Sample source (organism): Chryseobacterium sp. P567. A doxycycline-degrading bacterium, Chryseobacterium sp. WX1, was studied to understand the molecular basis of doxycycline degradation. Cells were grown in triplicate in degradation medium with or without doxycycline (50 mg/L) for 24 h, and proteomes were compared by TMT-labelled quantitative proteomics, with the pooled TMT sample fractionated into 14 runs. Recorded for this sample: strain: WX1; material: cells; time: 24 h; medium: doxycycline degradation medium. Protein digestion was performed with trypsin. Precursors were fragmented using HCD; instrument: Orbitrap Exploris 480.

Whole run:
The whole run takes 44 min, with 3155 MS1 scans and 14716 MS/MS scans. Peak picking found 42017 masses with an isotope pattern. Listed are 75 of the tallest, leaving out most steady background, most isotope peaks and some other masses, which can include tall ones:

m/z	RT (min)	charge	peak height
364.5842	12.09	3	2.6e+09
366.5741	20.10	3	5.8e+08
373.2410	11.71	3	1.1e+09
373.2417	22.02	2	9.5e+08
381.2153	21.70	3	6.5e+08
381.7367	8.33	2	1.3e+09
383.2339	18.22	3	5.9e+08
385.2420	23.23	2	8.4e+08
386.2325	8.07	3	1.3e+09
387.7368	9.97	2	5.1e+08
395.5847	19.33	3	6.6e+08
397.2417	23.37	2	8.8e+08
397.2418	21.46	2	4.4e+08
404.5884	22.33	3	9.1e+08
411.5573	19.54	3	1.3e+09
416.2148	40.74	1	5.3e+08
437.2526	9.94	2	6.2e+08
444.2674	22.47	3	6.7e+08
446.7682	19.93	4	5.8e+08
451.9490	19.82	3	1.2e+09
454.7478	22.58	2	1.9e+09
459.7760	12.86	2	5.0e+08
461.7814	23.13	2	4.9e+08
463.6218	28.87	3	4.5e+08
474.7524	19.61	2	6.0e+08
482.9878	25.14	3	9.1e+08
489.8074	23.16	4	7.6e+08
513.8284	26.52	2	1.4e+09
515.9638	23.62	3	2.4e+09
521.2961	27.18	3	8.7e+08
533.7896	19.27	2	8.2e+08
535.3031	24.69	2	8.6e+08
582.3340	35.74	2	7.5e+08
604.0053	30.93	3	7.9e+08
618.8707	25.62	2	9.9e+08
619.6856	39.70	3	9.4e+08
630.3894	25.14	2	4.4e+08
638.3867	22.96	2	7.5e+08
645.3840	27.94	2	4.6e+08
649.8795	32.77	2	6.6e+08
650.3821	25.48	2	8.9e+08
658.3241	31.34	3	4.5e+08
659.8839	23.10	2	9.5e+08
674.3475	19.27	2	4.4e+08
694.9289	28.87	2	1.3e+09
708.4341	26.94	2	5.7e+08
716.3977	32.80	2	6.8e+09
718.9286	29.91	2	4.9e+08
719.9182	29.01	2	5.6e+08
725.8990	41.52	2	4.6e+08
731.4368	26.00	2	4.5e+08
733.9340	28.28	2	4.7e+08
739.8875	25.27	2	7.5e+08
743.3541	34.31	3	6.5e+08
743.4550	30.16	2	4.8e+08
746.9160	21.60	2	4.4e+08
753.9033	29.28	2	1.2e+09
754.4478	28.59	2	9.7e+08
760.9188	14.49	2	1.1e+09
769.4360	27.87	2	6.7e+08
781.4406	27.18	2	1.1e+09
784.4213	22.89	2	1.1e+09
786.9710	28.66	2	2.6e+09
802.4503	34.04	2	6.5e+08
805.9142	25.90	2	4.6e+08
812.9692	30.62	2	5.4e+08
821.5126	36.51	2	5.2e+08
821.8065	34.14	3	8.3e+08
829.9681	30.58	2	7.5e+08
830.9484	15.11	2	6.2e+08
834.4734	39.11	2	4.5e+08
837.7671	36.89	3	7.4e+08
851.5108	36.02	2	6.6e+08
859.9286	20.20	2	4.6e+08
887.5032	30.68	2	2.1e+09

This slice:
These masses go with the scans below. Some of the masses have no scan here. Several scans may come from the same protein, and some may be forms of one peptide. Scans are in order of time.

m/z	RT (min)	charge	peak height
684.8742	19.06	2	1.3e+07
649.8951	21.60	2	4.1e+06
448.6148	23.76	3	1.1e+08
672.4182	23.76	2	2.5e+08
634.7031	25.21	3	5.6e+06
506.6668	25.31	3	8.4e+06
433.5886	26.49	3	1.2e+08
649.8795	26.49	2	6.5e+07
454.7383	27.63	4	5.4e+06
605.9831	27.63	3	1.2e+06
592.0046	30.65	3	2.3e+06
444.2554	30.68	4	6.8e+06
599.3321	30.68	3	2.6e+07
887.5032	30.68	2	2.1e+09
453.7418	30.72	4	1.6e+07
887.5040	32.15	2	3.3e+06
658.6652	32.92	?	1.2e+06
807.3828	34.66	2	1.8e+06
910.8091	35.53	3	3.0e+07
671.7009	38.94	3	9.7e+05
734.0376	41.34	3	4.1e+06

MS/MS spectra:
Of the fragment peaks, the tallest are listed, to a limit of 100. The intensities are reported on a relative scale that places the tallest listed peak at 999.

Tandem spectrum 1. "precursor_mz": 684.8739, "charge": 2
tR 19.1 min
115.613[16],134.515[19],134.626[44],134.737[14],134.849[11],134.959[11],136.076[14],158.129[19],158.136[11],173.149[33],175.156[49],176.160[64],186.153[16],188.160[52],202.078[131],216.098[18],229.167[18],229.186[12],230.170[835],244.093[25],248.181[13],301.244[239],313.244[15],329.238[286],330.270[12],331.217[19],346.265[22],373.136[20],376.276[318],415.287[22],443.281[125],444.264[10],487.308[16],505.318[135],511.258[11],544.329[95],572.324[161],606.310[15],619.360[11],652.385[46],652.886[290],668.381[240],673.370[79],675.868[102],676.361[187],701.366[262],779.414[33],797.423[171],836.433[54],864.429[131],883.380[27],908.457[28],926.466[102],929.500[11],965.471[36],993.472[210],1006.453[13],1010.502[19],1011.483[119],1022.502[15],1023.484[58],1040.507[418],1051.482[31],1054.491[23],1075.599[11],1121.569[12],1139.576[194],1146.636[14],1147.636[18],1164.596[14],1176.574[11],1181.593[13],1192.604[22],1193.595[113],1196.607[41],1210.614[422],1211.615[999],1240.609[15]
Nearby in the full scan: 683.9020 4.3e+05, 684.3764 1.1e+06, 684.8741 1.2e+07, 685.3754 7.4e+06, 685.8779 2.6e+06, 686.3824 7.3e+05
Peaks accounted for:
376.276,y(1)
505.318,y(2)
668.381,y(3)
797.423,y(4)
926.466,y(5)
1040.507,y(6)
329.238,b(1)
443.281,b(2)
572.324,b(3)
701.366,b(4)
864.429,b(5)
993.472,b(6)
487.308,y(2)-H2O
779.414,y(4)-H2O
908.457,y(5)-H2O
1022.502,y(6)-H2O
1023.484,y(6)-NH3
301.244,a(1)
415.287,a(2)
544.329,a(3)
673.370,a(4)
836.433,a(5)
965.471,a(6)
675.868,p-H2O^2+
676.361,p-NH3^2+
216.098,int. NE-CO
244.093,int. NE
373.136,int. NEE
136.076,imm Y
230.170,intact tag
Candidate: (+229.16)-VNEEYEK(+229.16)
Probability: 0.99
Competing matches: none
Source protein: Uncharacterized protein (EU348_06395, A0A411DKH6, Chryseobacterium indologenes)

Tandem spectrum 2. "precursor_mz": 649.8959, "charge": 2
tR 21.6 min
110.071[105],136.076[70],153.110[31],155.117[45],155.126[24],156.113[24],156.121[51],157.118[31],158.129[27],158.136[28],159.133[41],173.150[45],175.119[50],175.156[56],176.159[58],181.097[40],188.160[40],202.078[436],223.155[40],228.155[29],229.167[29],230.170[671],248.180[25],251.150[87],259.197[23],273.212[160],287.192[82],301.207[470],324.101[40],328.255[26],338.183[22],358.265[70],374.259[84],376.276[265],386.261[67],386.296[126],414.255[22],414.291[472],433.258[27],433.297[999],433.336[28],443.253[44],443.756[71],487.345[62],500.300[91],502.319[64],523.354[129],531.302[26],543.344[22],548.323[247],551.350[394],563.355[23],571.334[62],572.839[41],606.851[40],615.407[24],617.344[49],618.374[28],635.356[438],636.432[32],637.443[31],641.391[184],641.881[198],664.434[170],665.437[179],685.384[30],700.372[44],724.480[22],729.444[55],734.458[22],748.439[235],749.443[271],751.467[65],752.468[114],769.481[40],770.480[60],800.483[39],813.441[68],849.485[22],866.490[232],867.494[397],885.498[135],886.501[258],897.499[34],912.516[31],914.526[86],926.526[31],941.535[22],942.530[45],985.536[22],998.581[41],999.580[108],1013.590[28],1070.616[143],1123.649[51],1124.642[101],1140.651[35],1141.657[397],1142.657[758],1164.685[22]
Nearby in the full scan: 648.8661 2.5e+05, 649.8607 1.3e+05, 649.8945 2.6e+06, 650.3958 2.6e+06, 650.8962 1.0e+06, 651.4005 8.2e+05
Peaks accounted for:
376.276,y(1)
433.297,y(2)
548.323,y(3)
748.439,y(5)
885.498,y(6)
443.253,y(6)^2+
998.581,y(7)
301.207,b(1)
414.291,b(2)
551.350,b(3)
751.467,b(5)
866.490,b(6)
358.265,y(1)-H2O
531.302,y(3)-NH3
867.494,y(6)-H2O
273.212,a(1)
386.296,a(2)
523.354,a(3)
223.155,int. IH-CO
251.150,int. IH
338.183,int. HVT
110.071,imm H
230.170,intact tag
Candidate: (+229.16)-AIHVTDGK(+229.16)
Probability: 0.98
Competing matches: none
Source protein: Ribosomal RNA small subunit methyltransferase E (CRDW_35210, A0ABM8KBU8, Chryseobacterium gambrini)

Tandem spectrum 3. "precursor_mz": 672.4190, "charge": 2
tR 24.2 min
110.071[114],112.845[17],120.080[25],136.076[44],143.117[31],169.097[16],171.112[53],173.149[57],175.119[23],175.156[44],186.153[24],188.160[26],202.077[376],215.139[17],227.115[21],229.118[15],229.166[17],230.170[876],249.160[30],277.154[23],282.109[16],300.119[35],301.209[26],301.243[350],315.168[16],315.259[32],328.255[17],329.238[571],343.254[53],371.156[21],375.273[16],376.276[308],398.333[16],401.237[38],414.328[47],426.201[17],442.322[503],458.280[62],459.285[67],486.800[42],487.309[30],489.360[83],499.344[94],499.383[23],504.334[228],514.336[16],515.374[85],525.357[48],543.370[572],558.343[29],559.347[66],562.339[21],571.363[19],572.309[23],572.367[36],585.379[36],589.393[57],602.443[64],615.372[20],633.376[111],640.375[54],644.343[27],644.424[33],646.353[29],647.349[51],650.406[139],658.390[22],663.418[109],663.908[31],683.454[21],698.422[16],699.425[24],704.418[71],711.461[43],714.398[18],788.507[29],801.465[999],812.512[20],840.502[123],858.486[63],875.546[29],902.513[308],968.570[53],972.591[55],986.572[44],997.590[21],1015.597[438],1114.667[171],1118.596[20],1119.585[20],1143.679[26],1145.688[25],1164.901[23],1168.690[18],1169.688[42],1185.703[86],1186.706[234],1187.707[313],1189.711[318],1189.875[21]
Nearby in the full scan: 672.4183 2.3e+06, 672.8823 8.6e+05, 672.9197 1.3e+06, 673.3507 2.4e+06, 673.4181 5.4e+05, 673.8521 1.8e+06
Peaks accounted for:
376.276,y(1)
504.334,y(2)
633.376,y(3)
704.418,y(4)
801.465,y(5)
401.237,y(5)^2+
902.513,y(6)
1015.597,y(7)
329.238,b(1)
442.322,b(2)
543.370,b(3)
711.461,b(5)
840.502,b(6)
487.309,y(2)-NH3
615.372,y(3)-H2O
997.590,y(7)-H2O
525.357,b(3)-H2O
301.243,a(1)
414.328,a(2)
515.374,a(3)
812.512,a(6)
663.418,p-H2O^2+
663.908,p-NH3^2+
169.097,int. PA
215.139,int. LT
426.201,int. PAEQ
230.170,intact tag
Candidate: (+229.16)-VLTPAEQK(+229.16)
Probability: 0.99
Competing matches: none
Source protein: DUF1573 domain-containing protein (EU348_05225, A0A411DJT0, Chryseobacterium indologenes)

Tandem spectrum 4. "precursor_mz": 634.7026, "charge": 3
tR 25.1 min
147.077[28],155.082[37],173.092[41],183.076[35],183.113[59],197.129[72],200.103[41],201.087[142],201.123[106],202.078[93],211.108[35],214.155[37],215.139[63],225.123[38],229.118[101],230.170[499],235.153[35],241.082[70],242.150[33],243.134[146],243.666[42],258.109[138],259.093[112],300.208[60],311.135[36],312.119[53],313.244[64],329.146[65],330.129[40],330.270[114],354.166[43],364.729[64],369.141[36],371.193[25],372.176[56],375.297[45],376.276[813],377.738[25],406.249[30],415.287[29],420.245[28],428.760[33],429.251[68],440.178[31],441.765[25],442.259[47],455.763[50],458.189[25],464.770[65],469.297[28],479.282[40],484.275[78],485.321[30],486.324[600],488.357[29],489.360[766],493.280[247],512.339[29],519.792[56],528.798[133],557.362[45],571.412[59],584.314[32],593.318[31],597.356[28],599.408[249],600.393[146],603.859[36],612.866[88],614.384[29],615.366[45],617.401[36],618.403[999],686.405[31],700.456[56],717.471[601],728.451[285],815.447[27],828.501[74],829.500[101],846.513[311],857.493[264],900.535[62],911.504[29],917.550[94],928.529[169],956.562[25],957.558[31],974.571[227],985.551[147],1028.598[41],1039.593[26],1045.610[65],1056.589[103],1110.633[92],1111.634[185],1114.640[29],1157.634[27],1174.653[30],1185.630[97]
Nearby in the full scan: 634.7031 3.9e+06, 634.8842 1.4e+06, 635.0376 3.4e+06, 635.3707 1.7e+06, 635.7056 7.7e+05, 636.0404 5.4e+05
Peaks accounted for:
376.276,y(1)
489.360,y(2)
618.403,y(3)
717.471,y(4)
846.513,y(5)
917.550,y(6)
974.571,y(7)
1045.610,y(8)
1174.653,y(9)
486.324,b(2)
243.666,b(2)^2+
599.408,b(3)
300.208,b(3)^2+
728.451,b(4)
364.729,b(4)^2+
857.493,b(5)
429.251,b(5)^2+
928.529,b(6)
464.770,b(6)^2+
985.551,b(7)
493.280,b(7)^2+
1056.589,b(8)
528.798,b(8)^2+
1185.630,b(9)
593.318,b(9)^2+
600.393,y(3)-H2O
828.501,y(5)-H2O
956.562,y(7)-H2O
1157.634,y(9)-NH3
469.297,b(2)-NH3
235.153,b(2)-NH3^2+
420.245,b(5)-H2O^2+
911.504,b(6)-NH3
455.763,b(6)-H2O^2+
484.275,b(7)-H2O^2+
519.792,b(8)-H2O^2+
584.314,b(9)-H2O^2+
330.270,a(1)
571.412,a(3)
700.456,a(4)
829.500,a(5)
900.535,a(6)
957.558,a(7)
1028.598,a(8)
173.092,int. EA-CO
183.076,int. EA-H2O
200.103,int. AGA
201.087,int. EA
201.123,int. EV-CO
211.108,int. EV-H2O
214.155,int. QL-CO
215.139,int. LE-CO
225.123,int. LE-H2O
229.118,int. EV
241.082,int. EE-H2O
242.150,int. QL
243.134,int. LE
258.109,int. EAG
259.093,int. EE
312.119,int. EEA-H2O
329.146,int. EAGA
330.129,int. EEA
354.166,int. LEE-H2O
371.193,int. QLE
372.176,int. LEE
230.170,intact tag
Candidate: K(+229.16)QLEEAGAEVELK(+229.16)
Probability: 0.95
Competing matches: none
Source protein: Large ribosomal subunit protein bL12 (rplL, A0A411DIF4, Chryseobacterium indologenes)

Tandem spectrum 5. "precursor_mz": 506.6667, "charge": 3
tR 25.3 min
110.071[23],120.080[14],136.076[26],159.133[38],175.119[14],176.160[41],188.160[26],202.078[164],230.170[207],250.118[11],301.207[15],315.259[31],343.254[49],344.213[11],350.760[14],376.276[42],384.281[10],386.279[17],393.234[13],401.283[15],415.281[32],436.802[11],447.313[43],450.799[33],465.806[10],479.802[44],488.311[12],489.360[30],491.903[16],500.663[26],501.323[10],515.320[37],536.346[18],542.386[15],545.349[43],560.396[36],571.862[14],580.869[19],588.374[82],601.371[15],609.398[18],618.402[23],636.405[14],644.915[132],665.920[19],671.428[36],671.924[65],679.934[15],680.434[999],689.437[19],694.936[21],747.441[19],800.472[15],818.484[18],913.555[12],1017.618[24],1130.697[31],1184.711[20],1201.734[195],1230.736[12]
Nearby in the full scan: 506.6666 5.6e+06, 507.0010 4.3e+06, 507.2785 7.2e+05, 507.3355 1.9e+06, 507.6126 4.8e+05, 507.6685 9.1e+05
Peaks accounted for:
376.276,y(1)
489.360,y(2)
560.396,y(3)
689.437,y(4)
818.484,y(5)
350.760,b(2)^2+
415.281,b(3)^2+
479.802,b(4)^2+
515.320,b(5)^2+
571.862,b(6)^2+
542.386,y(3)-H2O
671.428,y(4)-H2O
800.472,y(5)-H2O
913.555,y(6)-H2O
500.663,p-H2O^3+
230.170,intact tag
Candidate: (+229.16)-K(+229.16)IEEALK(+229.16)
Probability: 0.45
Competing matches: (+229.16)-IK(+229.16)EELAK(+229.16) 0.30

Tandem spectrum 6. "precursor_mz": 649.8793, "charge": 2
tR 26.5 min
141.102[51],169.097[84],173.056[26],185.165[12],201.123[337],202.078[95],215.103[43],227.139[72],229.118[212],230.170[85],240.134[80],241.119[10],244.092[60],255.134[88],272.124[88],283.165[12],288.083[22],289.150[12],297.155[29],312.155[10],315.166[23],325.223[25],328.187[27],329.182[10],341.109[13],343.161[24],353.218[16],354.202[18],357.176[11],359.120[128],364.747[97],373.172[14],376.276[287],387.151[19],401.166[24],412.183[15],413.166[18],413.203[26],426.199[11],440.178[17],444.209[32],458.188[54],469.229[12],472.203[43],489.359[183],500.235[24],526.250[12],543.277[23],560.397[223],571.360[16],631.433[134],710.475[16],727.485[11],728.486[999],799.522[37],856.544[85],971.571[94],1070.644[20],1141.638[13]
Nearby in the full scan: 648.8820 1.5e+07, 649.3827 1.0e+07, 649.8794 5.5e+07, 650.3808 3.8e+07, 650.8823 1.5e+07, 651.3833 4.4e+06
Peaks accounted for:
376.276,y(1)
489.359,y(2)
560.397,y(3)
631.433,y(4)
728.486,y(5)
364.747,y(5)^2+
799.522,y(6)
856.544,y(7)
971.571,y(8)
1070.644,y(9)
229.118,b(2)
328.187,b(3)
500.235,b(5)
201.123,a(2)
141.102,int. AP-CO
169.097,int. AP
173.056,int. DG
215.103,int. VD
240.134,int. APA
244.092,int. DGA
272.124,int. VDG
297.155,int. GAPA
343.161,int. VDGA
353.218,int. PAAI
230.170,intact tag
Candidate: DIVDGAPAAIK(+229.16)
Probability: 0.99
Competing matches: none
Source protein: Large ribosomal subunit protein bL12 (rplL, A0A411DIF4, Chryseobacterium indologenes)

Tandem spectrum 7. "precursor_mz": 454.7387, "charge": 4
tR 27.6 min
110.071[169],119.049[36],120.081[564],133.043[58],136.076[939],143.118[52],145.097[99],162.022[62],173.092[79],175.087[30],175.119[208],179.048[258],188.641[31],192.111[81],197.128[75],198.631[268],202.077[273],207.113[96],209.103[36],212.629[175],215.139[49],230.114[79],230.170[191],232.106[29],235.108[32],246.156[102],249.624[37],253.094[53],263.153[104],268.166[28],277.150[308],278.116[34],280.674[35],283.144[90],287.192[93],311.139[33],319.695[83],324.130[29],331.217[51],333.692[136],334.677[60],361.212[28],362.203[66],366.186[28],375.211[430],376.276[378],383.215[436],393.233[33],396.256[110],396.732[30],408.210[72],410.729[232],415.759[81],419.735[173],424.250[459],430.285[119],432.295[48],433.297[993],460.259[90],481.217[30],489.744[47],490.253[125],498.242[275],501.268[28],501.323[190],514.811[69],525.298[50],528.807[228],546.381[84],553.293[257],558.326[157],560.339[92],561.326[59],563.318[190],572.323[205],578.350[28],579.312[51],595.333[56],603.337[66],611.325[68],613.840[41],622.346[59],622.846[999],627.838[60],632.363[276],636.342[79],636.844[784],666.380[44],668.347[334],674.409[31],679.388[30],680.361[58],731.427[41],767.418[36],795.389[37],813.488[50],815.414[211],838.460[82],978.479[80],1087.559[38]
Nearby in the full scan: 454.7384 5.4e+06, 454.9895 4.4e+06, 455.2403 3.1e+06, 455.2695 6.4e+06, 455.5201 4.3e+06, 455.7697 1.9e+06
Peaks accounted for:
175.119,y(1)
246.156,y(2)
383.215,y(3)
192.111,y(3)^2+
498.242,y(4)
249.624,y(4)^2+
611.325,y(5)
668.347,y(6)
334.677,y(6)^2+
815.414,y(7)
408.210,y(7)^2+
978.479,y(8)
489.744,y(8)^2+
287.192,b(1)
424.250,b(2)
212.629,b(2)^2+
553.293,b(3)
277.150,b(3)^2+
666.380,b(4)
333.692,b(4)^2+
767.418,b(5)
838.460,b(6)
419.735,b(6)^2+
501.268,b(7)^2+
366.186,y(3)-NH3
481.217,y(4)-NH3
375.211,b(5)-H2O^2+
410.729,b(6)-H2O^2+
396.256,a(2)
525.298,a(3)
145.097,int. TA-CO
173.092,int. TA
197.128,int. LT-H2O
207.113,int. AY-CO
209.103,int. HA
215.139,int. LT
235.108,int. AY
253.094,int. DH
283.144,int. YF-CO
311.139,int. YF
324.130,int. DHA
110.071,imm H
120.081,imm F
136.076,imm Y
230.170,intact tag
Candidate: (+229.16)-GHELTAYFGIDHAR
Probability: 0.99
Competing matches: none
Source protein: Iron-containing alcohol dehydrogenase (EU348_09480, A0A411DM07, Chryseobacterium indologenes)

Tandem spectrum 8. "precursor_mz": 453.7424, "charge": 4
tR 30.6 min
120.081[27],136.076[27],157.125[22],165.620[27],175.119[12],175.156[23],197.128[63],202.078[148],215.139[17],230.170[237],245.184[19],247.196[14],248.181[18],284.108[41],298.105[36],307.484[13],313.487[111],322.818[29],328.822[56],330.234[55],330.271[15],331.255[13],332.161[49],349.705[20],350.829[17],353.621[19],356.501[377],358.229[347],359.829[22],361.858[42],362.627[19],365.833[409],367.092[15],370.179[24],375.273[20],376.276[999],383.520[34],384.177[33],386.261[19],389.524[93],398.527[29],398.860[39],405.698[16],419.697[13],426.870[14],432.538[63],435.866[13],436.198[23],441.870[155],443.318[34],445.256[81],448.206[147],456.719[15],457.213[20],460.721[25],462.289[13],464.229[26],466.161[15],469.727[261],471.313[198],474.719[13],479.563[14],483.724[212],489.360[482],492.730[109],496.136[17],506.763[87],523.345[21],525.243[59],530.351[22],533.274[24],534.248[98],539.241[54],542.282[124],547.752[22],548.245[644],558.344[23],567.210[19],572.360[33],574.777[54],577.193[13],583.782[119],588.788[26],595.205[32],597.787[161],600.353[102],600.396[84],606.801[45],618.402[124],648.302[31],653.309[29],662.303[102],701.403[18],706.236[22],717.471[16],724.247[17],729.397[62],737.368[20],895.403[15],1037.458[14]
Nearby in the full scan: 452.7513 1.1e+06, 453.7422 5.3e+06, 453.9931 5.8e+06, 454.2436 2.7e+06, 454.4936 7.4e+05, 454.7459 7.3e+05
Peaks accounted for: no assignments
Candidate: unidentified

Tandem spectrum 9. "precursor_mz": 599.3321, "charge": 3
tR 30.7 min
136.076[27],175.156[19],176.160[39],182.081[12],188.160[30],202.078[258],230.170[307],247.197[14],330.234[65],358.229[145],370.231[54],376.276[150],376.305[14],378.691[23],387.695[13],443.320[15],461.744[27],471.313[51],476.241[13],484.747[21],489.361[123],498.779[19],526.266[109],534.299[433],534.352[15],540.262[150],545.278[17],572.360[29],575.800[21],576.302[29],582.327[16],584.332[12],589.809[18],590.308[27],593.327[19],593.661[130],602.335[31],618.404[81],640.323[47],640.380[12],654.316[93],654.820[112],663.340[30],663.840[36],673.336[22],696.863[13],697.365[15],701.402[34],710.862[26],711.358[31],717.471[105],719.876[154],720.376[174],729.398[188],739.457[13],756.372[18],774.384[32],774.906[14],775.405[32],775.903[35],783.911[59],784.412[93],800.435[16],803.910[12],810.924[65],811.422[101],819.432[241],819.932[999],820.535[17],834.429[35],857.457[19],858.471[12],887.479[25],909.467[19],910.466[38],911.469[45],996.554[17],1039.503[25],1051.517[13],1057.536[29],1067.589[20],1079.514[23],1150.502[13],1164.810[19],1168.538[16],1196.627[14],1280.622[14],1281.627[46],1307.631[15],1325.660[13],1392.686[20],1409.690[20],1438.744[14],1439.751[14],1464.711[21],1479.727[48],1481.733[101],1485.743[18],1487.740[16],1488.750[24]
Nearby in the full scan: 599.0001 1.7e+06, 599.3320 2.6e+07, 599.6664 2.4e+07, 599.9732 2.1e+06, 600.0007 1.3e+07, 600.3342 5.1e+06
Compared with scan 4, the neutral mass is about 106.11 Da lighter. Recurring here: that scan's y(1), y(2), y(3) and y(4). Shifted by that mass: scan 4's b(9) to 1079.514 (b(8) here).
Peaks accounted for:
376.276,y(1)
489.361,y(2)
618.404,y(3)
717.471,y(4)
996.554,y(7)
498.779,y(7)^2+
1067.589,y(8)
534.299,y(8)^2+
1196.627,y(9)
663.340,y(10)^2+
358.229,b(1)
471.313,b(2)
729.398,b(4)
800.435,b(5)
857.457,b(6)
1079.514,b(8)
1307.631,b(10)
589.809,y(9)-H2O^2+
590.308,y(9)-NH3^2+
911.469,b(7)-NH3
330.234,a(1)
443.320,a(2)
572.360,a(3)
701.402,a(4)
1051.517,a(8)
593.327,p-H2O^3+
593.661,p-NH3^3+
230.170,intact tag
663.840,y(10)^2+ iso1
Candidate: (+229.16)-QLEEAGAEVELK(+229.16) plus a sodium ion in place of a proton (+21.982 Da), site not determined
Probability: 0.90
Competing matches: none
Source protein: Large ribosomal subunit protein bL12 (rplL, A0A411DIF4, Chryseobacterium indologenes)

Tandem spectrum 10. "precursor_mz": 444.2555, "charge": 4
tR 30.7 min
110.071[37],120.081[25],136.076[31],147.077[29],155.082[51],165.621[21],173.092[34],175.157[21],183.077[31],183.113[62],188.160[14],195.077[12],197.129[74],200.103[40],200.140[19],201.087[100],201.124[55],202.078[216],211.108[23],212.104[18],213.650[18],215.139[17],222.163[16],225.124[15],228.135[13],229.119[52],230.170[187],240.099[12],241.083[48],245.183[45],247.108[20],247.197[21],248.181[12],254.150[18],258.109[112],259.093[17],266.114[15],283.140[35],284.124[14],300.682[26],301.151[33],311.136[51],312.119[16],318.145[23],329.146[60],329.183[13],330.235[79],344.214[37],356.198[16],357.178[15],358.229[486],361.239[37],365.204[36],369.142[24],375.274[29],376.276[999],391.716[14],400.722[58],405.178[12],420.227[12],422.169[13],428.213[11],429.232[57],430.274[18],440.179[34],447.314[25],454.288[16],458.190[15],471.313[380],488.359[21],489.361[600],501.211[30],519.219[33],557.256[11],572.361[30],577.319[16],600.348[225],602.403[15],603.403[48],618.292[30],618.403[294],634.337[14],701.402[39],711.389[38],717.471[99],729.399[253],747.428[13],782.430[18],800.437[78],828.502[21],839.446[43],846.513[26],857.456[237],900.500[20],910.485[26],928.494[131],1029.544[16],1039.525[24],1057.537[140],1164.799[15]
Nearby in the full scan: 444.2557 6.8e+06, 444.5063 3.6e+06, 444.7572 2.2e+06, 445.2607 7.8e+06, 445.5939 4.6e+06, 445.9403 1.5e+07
Relative to scan 9, the neutral mass is about 21.98 Da lighter. Shared peaks include that scan's b(2), b(4), b(5), b(6), y(1), y(2), y(3) and y(4). Moved by the same mass: that scan's b(8) to 1057.537.
Peaks accounted for:
376.276,y(1)
489.361,y(2)
245.183,y(2)^2+
618.403,y(3)
717.471,y(4)
846.513,y(5)
358.229,b(1)
471.313,b(2)
729.399,b(4)
800.437,b(5)
857.456,b(6)
928.494,b(7)
1057.537,b(8)
828.502,y(5)-H2O
454.288,b(2)-NH3
711.389,b(4)-H2O
782.430,b(5)-H2O
839.446,b(6)-H2O
910.485,b(7)-H2O
1039.525,b(8)-H2O
330.235,a(1)
572.361,a(3)
701.402,a(4)
900.500,a(7)
1029.544,a(8)
173.092,int. EA-CO
183.077,int. EA-H2O
200.103,int. AGA
201.087,int. EA
201.124,int. EV-CO
211.108,int. EV-H2O
229.119,int. EV
240.099,int. EAG-H2O
241.083,int. EE-H2O
258.109,int. EAG
259.093,int. EE
329.146,int. EAGA
357.178,int. GAEV
230.170,intact tag
Candidate: (+229.16)-QLEEAGAEVELK(+229.16)
Probability: 0.99
Competing matches: none
Source protein: Large ribosomal subunit protein bL12 (rplL, A0A411DIF4, Chryseobacterium indologenes)

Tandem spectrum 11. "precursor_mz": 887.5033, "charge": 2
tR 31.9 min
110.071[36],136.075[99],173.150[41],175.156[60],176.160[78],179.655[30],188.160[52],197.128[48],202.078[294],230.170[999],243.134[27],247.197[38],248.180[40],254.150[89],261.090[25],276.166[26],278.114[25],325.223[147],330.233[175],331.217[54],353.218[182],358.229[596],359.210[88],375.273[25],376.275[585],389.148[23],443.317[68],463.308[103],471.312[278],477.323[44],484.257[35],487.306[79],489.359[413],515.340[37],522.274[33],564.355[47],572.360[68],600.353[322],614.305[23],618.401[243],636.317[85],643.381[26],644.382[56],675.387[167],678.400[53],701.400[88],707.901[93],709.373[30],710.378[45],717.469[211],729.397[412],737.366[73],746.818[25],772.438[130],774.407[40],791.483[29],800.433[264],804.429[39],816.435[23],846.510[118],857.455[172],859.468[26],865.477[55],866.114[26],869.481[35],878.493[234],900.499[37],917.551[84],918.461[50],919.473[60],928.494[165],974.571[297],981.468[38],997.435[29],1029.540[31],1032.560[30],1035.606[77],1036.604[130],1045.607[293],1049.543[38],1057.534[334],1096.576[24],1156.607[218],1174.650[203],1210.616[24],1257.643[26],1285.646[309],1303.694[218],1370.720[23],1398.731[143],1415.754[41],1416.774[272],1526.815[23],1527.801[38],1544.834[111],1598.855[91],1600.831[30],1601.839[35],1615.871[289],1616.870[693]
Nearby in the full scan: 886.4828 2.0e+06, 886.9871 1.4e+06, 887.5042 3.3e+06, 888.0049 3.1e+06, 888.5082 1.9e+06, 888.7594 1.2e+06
Same neutral mass as scan 10, at another charge. Shared peaks include that scan's b(6), b(7), b(8), y(1), y(2), y(3), y(4) and y(5).
Peaks accounted for:
376.275,y(1)
489.359,y(2)
618.401,y(3)
717.469,y(4)
846.510,y(5)
917.551,y(6)
974.571,y(7)
1045.607,y(8)
1174.650,y(9)
1303.694,y(10)
1416.774,y(11)
358.229,b(1)
471.312,b(2)
600.353,b(3)
729.397,b(4)
800.433,b(5)
857.455,b(6)
928.494,b(7)
1057.534,b(8)
1156.607,b(9)
1285.646,b(10)
1398.731,b(11)
330.233,a(1)
443.317,a(2)
572.360,a(3)
701.400,a(4)
772.438,a(5)
900.499,a(7)
1029.540,a(8)
1257.643,a(10)
878.493,p-H2O^2+
243.134,int. LE
230.170,intact tag
Candidate: (+229.16)-QLEEAGAEVELK(+229.16)
Probability: 0.99
Competing matches: none
Source protein: Large ribosomal subunit protein bL12 (rplL, A0A411DIF4, Chryseobacterium indologenes)

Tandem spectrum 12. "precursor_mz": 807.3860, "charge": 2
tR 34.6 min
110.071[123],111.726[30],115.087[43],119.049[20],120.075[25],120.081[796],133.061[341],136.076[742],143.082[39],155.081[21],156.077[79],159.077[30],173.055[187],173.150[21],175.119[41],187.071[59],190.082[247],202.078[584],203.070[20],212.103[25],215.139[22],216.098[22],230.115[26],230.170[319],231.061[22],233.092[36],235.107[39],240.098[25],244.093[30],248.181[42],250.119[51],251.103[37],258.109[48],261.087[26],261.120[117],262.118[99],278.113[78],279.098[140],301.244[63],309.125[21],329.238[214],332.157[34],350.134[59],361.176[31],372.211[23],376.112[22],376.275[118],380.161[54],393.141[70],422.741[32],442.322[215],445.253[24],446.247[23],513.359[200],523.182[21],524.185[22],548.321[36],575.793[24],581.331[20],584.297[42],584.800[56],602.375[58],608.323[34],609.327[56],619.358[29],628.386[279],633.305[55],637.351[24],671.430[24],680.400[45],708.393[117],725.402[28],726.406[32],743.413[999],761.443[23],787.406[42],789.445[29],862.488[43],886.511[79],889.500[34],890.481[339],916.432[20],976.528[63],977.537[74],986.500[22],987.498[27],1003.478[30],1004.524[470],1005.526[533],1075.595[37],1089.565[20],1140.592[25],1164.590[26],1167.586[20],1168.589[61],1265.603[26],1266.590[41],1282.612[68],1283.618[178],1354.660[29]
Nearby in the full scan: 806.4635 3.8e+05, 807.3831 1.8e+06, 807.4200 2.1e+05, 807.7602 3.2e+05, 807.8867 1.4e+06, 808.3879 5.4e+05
Peaks accounted for:
133.061,y(1)
190.082,y(2)
261.120,y(3)
332.157,y(4)
329.238,b(1)
442.322,b(2)
513.359,b(3)
628.386,b(4)
743.413,b(5)
890.481,b(6)
1004.524,b(7)
1167.586,b(8)
1282.612,b(9)
173.055,y(2)-NH3
244.093,y(3)-NH3
725.402,b(5)-H2O
987.498,b(7)-NH3
301.244,a(1)
862.488,a(6)
976.528,a(7)
115.087,int. AA-CO
143.082,int. AA
159.077,int. AD-CO
187.071,int. AD
231.061,int. DD
250.119,int. NY-CO
251.103,int. YD-CO
258.109,int. DAA
262.118,int. FN
278.113,int. NY
279.098,int. YD
350.134,int. YDA
393.141,int. NYD
120.081,imm F
136.076,imm Y
230.170,intact tag
977.537,a(7) iso1
1005.526,b(7) iso1
Candidate: (+229.16)-VLADDFNYDAAGN
Probability: 0.99
Competing matches: none
Source protein: Iron-containing alcohol dehydrogenase (EU348_09480, A0A411DM07, Chryseobacterium indologenes)

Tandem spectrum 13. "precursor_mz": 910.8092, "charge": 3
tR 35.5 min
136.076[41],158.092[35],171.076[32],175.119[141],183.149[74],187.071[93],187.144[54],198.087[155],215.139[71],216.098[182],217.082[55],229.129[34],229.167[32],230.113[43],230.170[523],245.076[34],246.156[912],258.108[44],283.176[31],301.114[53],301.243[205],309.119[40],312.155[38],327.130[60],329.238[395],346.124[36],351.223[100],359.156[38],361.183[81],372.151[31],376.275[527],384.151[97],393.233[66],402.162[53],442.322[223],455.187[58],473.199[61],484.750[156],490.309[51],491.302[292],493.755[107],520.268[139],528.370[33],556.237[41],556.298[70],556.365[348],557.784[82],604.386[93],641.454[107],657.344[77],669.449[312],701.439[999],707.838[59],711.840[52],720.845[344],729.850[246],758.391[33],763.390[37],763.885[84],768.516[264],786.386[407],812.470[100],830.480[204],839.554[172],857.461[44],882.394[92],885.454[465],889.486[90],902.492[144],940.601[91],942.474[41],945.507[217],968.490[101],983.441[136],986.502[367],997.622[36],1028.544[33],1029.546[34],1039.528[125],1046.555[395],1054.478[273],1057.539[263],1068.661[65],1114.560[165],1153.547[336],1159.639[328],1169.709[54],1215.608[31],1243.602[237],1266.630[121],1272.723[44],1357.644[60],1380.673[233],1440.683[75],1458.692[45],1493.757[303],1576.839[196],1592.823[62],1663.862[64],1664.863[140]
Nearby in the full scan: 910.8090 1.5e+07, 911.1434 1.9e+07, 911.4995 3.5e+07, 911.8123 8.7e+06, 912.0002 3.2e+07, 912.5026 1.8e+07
Peaks accounted for:
376.275,y(1)
491.302,y(2)
246.156,y(2)^2+
604.386,y(3)
701.439,y(4)
351.223,y(4)^2+
830.480,y(5)
945.507,y(6)
1046.555,y(7)
1159.639,y(8)
1272.723,y(9)
393.233,b(1)
556.298,b(2)
657.344,b(3)
786.386,b(4)
885.454,b(5)
986.502,b(6)
1057.539,b(7)
1114.560,b(8)
1243.602,b(9)
1357.644,b(10)
1458.692,b(11)
812.470,y(5)-H2O
1028.544,y(7)-H2O
968.490,b(6)-H2O
1039.528,b(7)-H2O
1440.683,b(11)-H2O
758.391,a(4)
857.461,a(5)
1029.546,a(7)
1215.608,a(9)
187.071,int. GE
187.144,int. TI-CO
198.087,int. NT-H2O
215.139,int. TI
216.098,int. NT
217.082,int. TD
230.113,int. TAG
245.076,int. DE
258.108,int. AGE
301.114,int. GEN
346.124,int. TDE
359.156,int. TAGE
372.151,int. AGEN
402.162,int. GENT
136.076,imm Y
230.170,intact tag
Candidate: (+229.16)-YYTEVTAGENTIITDEPIDK(+229.16)
Probability: 0.99
Competing matches: none
Source protein: OsmC family peroxiredoxin (EU348_15305, A0A411DQ17, Chryseobacterium indologenes)

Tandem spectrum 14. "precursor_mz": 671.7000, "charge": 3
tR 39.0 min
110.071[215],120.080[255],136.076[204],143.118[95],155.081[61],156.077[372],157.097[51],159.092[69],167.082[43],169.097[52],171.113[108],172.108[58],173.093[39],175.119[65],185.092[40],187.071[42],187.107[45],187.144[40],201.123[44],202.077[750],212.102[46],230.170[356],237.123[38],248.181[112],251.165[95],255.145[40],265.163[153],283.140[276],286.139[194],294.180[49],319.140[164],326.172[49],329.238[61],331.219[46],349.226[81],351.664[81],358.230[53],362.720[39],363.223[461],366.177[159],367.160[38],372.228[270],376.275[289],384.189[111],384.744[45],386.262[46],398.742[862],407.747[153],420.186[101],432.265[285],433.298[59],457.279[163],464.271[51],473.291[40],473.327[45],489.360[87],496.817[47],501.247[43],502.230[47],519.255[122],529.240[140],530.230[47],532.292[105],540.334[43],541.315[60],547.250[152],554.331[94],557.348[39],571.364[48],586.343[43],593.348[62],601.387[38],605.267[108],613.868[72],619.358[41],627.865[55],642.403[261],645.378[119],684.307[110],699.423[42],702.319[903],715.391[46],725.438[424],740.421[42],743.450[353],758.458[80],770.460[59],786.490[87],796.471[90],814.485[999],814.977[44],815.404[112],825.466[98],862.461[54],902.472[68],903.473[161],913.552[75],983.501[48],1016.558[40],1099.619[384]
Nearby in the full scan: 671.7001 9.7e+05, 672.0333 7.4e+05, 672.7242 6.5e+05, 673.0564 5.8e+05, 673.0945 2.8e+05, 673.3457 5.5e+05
Peaks accounted for:
156.077,y(1)
319.140,y(2)
420.186,y(3)
605.267,y(5)
702.319,y(6)
351.664,y(6)^2+
815.404,y(7)
331.219,b(1)
432.265,b(2)
642.403,b(4)
743.450,b(5)
814.485,b(6)
913.552,b(7)
1099.619,b(9)
530.230,y(4)-H2O
684.307,y(6)-H2O
725.438,b(5)-H2O
796.471,b(6)-H2O
786.490,a(6)
283.140,int. PGQ
286.139,int. VAD
384.189,int. PGQT
547.250,int. PGQTY
110.071,imm H
136.076,imm Y
230.170,intact tag
Candidate: (+229.16)-TTPLTAVADVIPGQTYH
Probability: 0.99
Competing matches: none
Source protein: Gliding motility-associated C-terminal domain-containing protein (EU348_08510, A0A411DLG3, Chryseobacterium indologenes)

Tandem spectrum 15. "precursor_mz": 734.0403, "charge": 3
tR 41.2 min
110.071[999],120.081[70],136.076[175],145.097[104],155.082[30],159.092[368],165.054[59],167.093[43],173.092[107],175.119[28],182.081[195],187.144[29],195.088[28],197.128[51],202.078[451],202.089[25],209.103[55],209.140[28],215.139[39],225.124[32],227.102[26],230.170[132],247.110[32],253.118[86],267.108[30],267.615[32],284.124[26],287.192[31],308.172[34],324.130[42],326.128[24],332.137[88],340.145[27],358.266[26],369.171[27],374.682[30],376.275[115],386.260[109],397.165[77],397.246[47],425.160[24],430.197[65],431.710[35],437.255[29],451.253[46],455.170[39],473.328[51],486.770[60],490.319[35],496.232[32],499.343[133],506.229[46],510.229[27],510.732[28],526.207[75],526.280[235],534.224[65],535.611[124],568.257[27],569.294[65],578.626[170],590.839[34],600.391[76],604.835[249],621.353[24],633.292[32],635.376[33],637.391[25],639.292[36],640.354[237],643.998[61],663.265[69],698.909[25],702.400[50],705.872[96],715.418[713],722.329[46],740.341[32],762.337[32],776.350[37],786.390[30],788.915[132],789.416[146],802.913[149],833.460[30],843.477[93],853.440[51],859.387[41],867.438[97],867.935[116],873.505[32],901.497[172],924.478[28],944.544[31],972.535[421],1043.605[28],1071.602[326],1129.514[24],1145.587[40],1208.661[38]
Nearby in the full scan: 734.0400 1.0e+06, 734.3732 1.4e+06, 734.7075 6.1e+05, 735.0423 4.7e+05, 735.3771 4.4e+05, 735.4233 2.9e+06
Peaks accounted for:
182.081,y(1)
253.118,y(2)
1129.514,y(10)
287.192,b(1)
386.260,b(2)
499.343,b(3)
600.391,b(4)
715.418,b(5)
901.497,b(6)
972.535,b(7)
1071.602,b(8)
1208.661,b(9)
604.835,b(9)^2+
640.354,b(10)^2+
705.872,b(11)^2+
802.913,b(13)^2+
867.438,b(14)^2+
358.266,a(2)
873.505,a(6)
944.544,a(7)
1043.605,a(8)
145.097,int. TA-CO
155.082,int. TA-H2O
167.093,int. GH-CO
173.092,int. TA
187.144,int. IT-CO
195.088,int. GH
197.128,int. IT-H2O
209.103,int. HA
215.139,int. IT
267.108,int. HE
308.172,int. AVH
324.130,int. GHE
326.128,int. MGH
340.145,int. HAM
397.165,int. HAMG
455.170,int. MGHE
110.071,imm H
136.076,imm Y
159.092,imm W
230.170,intact tag
867.935,b(14)^2+ iso1
Candidate: (+229.16)-GVITDWAVHAMGHELTAY
Probability: 0.99
Competing matches: none
Source protein: Iron-containing alcohol dehydrogenase (EU348_09480, A0A411DM07, Chryseobacterium indologenes)

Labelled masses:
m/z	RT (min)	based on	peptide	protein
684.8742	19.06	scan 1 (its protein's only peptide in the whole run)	(+229.16)-VNEEYEK(+229.16)	Uncharacterized protein (A0A411DKH6) (rests on one peptide)
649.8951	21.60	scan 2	(+229.16)-AIHVTDGK(+229.16)	Ribosomal RNA small subunit methyltransferase E (A0ABM8KBU8)
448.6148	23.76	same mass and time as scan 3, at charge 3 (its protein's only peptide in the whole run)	(+229.16)-VLTPAEQK(+229.16)	DUF1573 domain-containing protein (A0A411DJT0) (rests on one peptide)
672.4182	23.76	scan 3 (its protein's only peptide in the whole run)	(+229.16)-VLTPAEQK(+229.16)	DUF1573 domain-containing protein (A0A411DJT0) (rests on one peptide)
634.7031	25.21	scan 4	K(+229.16)QLEEAGAEVELK(+229.16)	rplL
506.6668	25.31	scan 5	(+229.16)-K(+229.16)IEEALK(+229.16) (only a guess)	-
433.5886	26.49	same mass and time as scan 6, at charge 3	DIVDGAPAAIK(+229.16)	rplL
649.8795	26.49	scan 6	DIVDGAPAAIK(+229.16)	rplL
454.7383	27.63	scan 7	(+229.16)-GHELTAYFGIDHAR	Iron-containing alcohol dehydrogenase (A0A411DM07)
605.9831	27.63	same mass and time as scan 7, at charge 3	(+229.16)-GHELTAYFGIDHAR	Iron-containing alcohol dehydrogenase (A0A411DM07)
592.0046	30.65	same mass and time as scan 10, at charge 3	(+229.16)-QLEEAGAEVELK(+229.16)	rplL
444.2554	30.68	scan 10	(+229.16)-QLEEAGAEVELK(+229.16)	rplL
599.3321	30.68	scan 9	(+229.16)-QLEEAGAEVELK(+229.16) plus a sodium ion in place of a proton (+21.982 Da), site not determined	rplL
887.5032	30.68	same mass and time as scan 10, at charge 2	(+229.16)-QLEEAGAEVELK(+229.16)	rplL
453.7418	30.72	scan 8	unknown	-
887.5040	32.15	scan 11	(+229.16)-QLEEAGAEVELK(+229.16)	rplL
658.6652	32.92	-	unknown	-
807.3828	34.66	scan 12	(+229.16)-VLADDFNYDAAGN	Iron-containing alcohol dehydrogenase (A0A411DM07)
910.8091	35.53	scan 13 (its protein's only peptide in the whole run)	(+229.16)-YYTEVTAGENTIITDEPIDK(+229.16)	OsmC family peroxiredoxin (A0A411DQ17) (rests on one peptide)
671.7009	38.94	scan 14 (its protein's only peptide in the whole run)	(+229.16)-TTPLTAVADVIPGQTYH	Gliding motility-associated C-terminal domain-containing protein (A0A411DLG3) (rests on one peptide)
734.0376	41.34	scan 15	(+229.16)-GVITDWAVHAMGHELTAY	Iron-containing alcohol dehydrogenase (A0A411DM07)

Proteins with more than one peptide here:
- Scans 4, 6, 9, 10 and 11: 3 peptides of Large ribosomal subunit protein bL12 (rplL, A0A411DIF4, Chryseobacterium indologenes). These scans cover residues 87-97 and 110-122 of its 122 residues.
- Scans 7, 12 and 15: 3 peptides of Iron-containing alcohol dehydrogenase (EU348_09480, A0A411DM07, Chryseobacterium indologenes). These scans cover residues 230-242 and 258-282 of its 387 residues.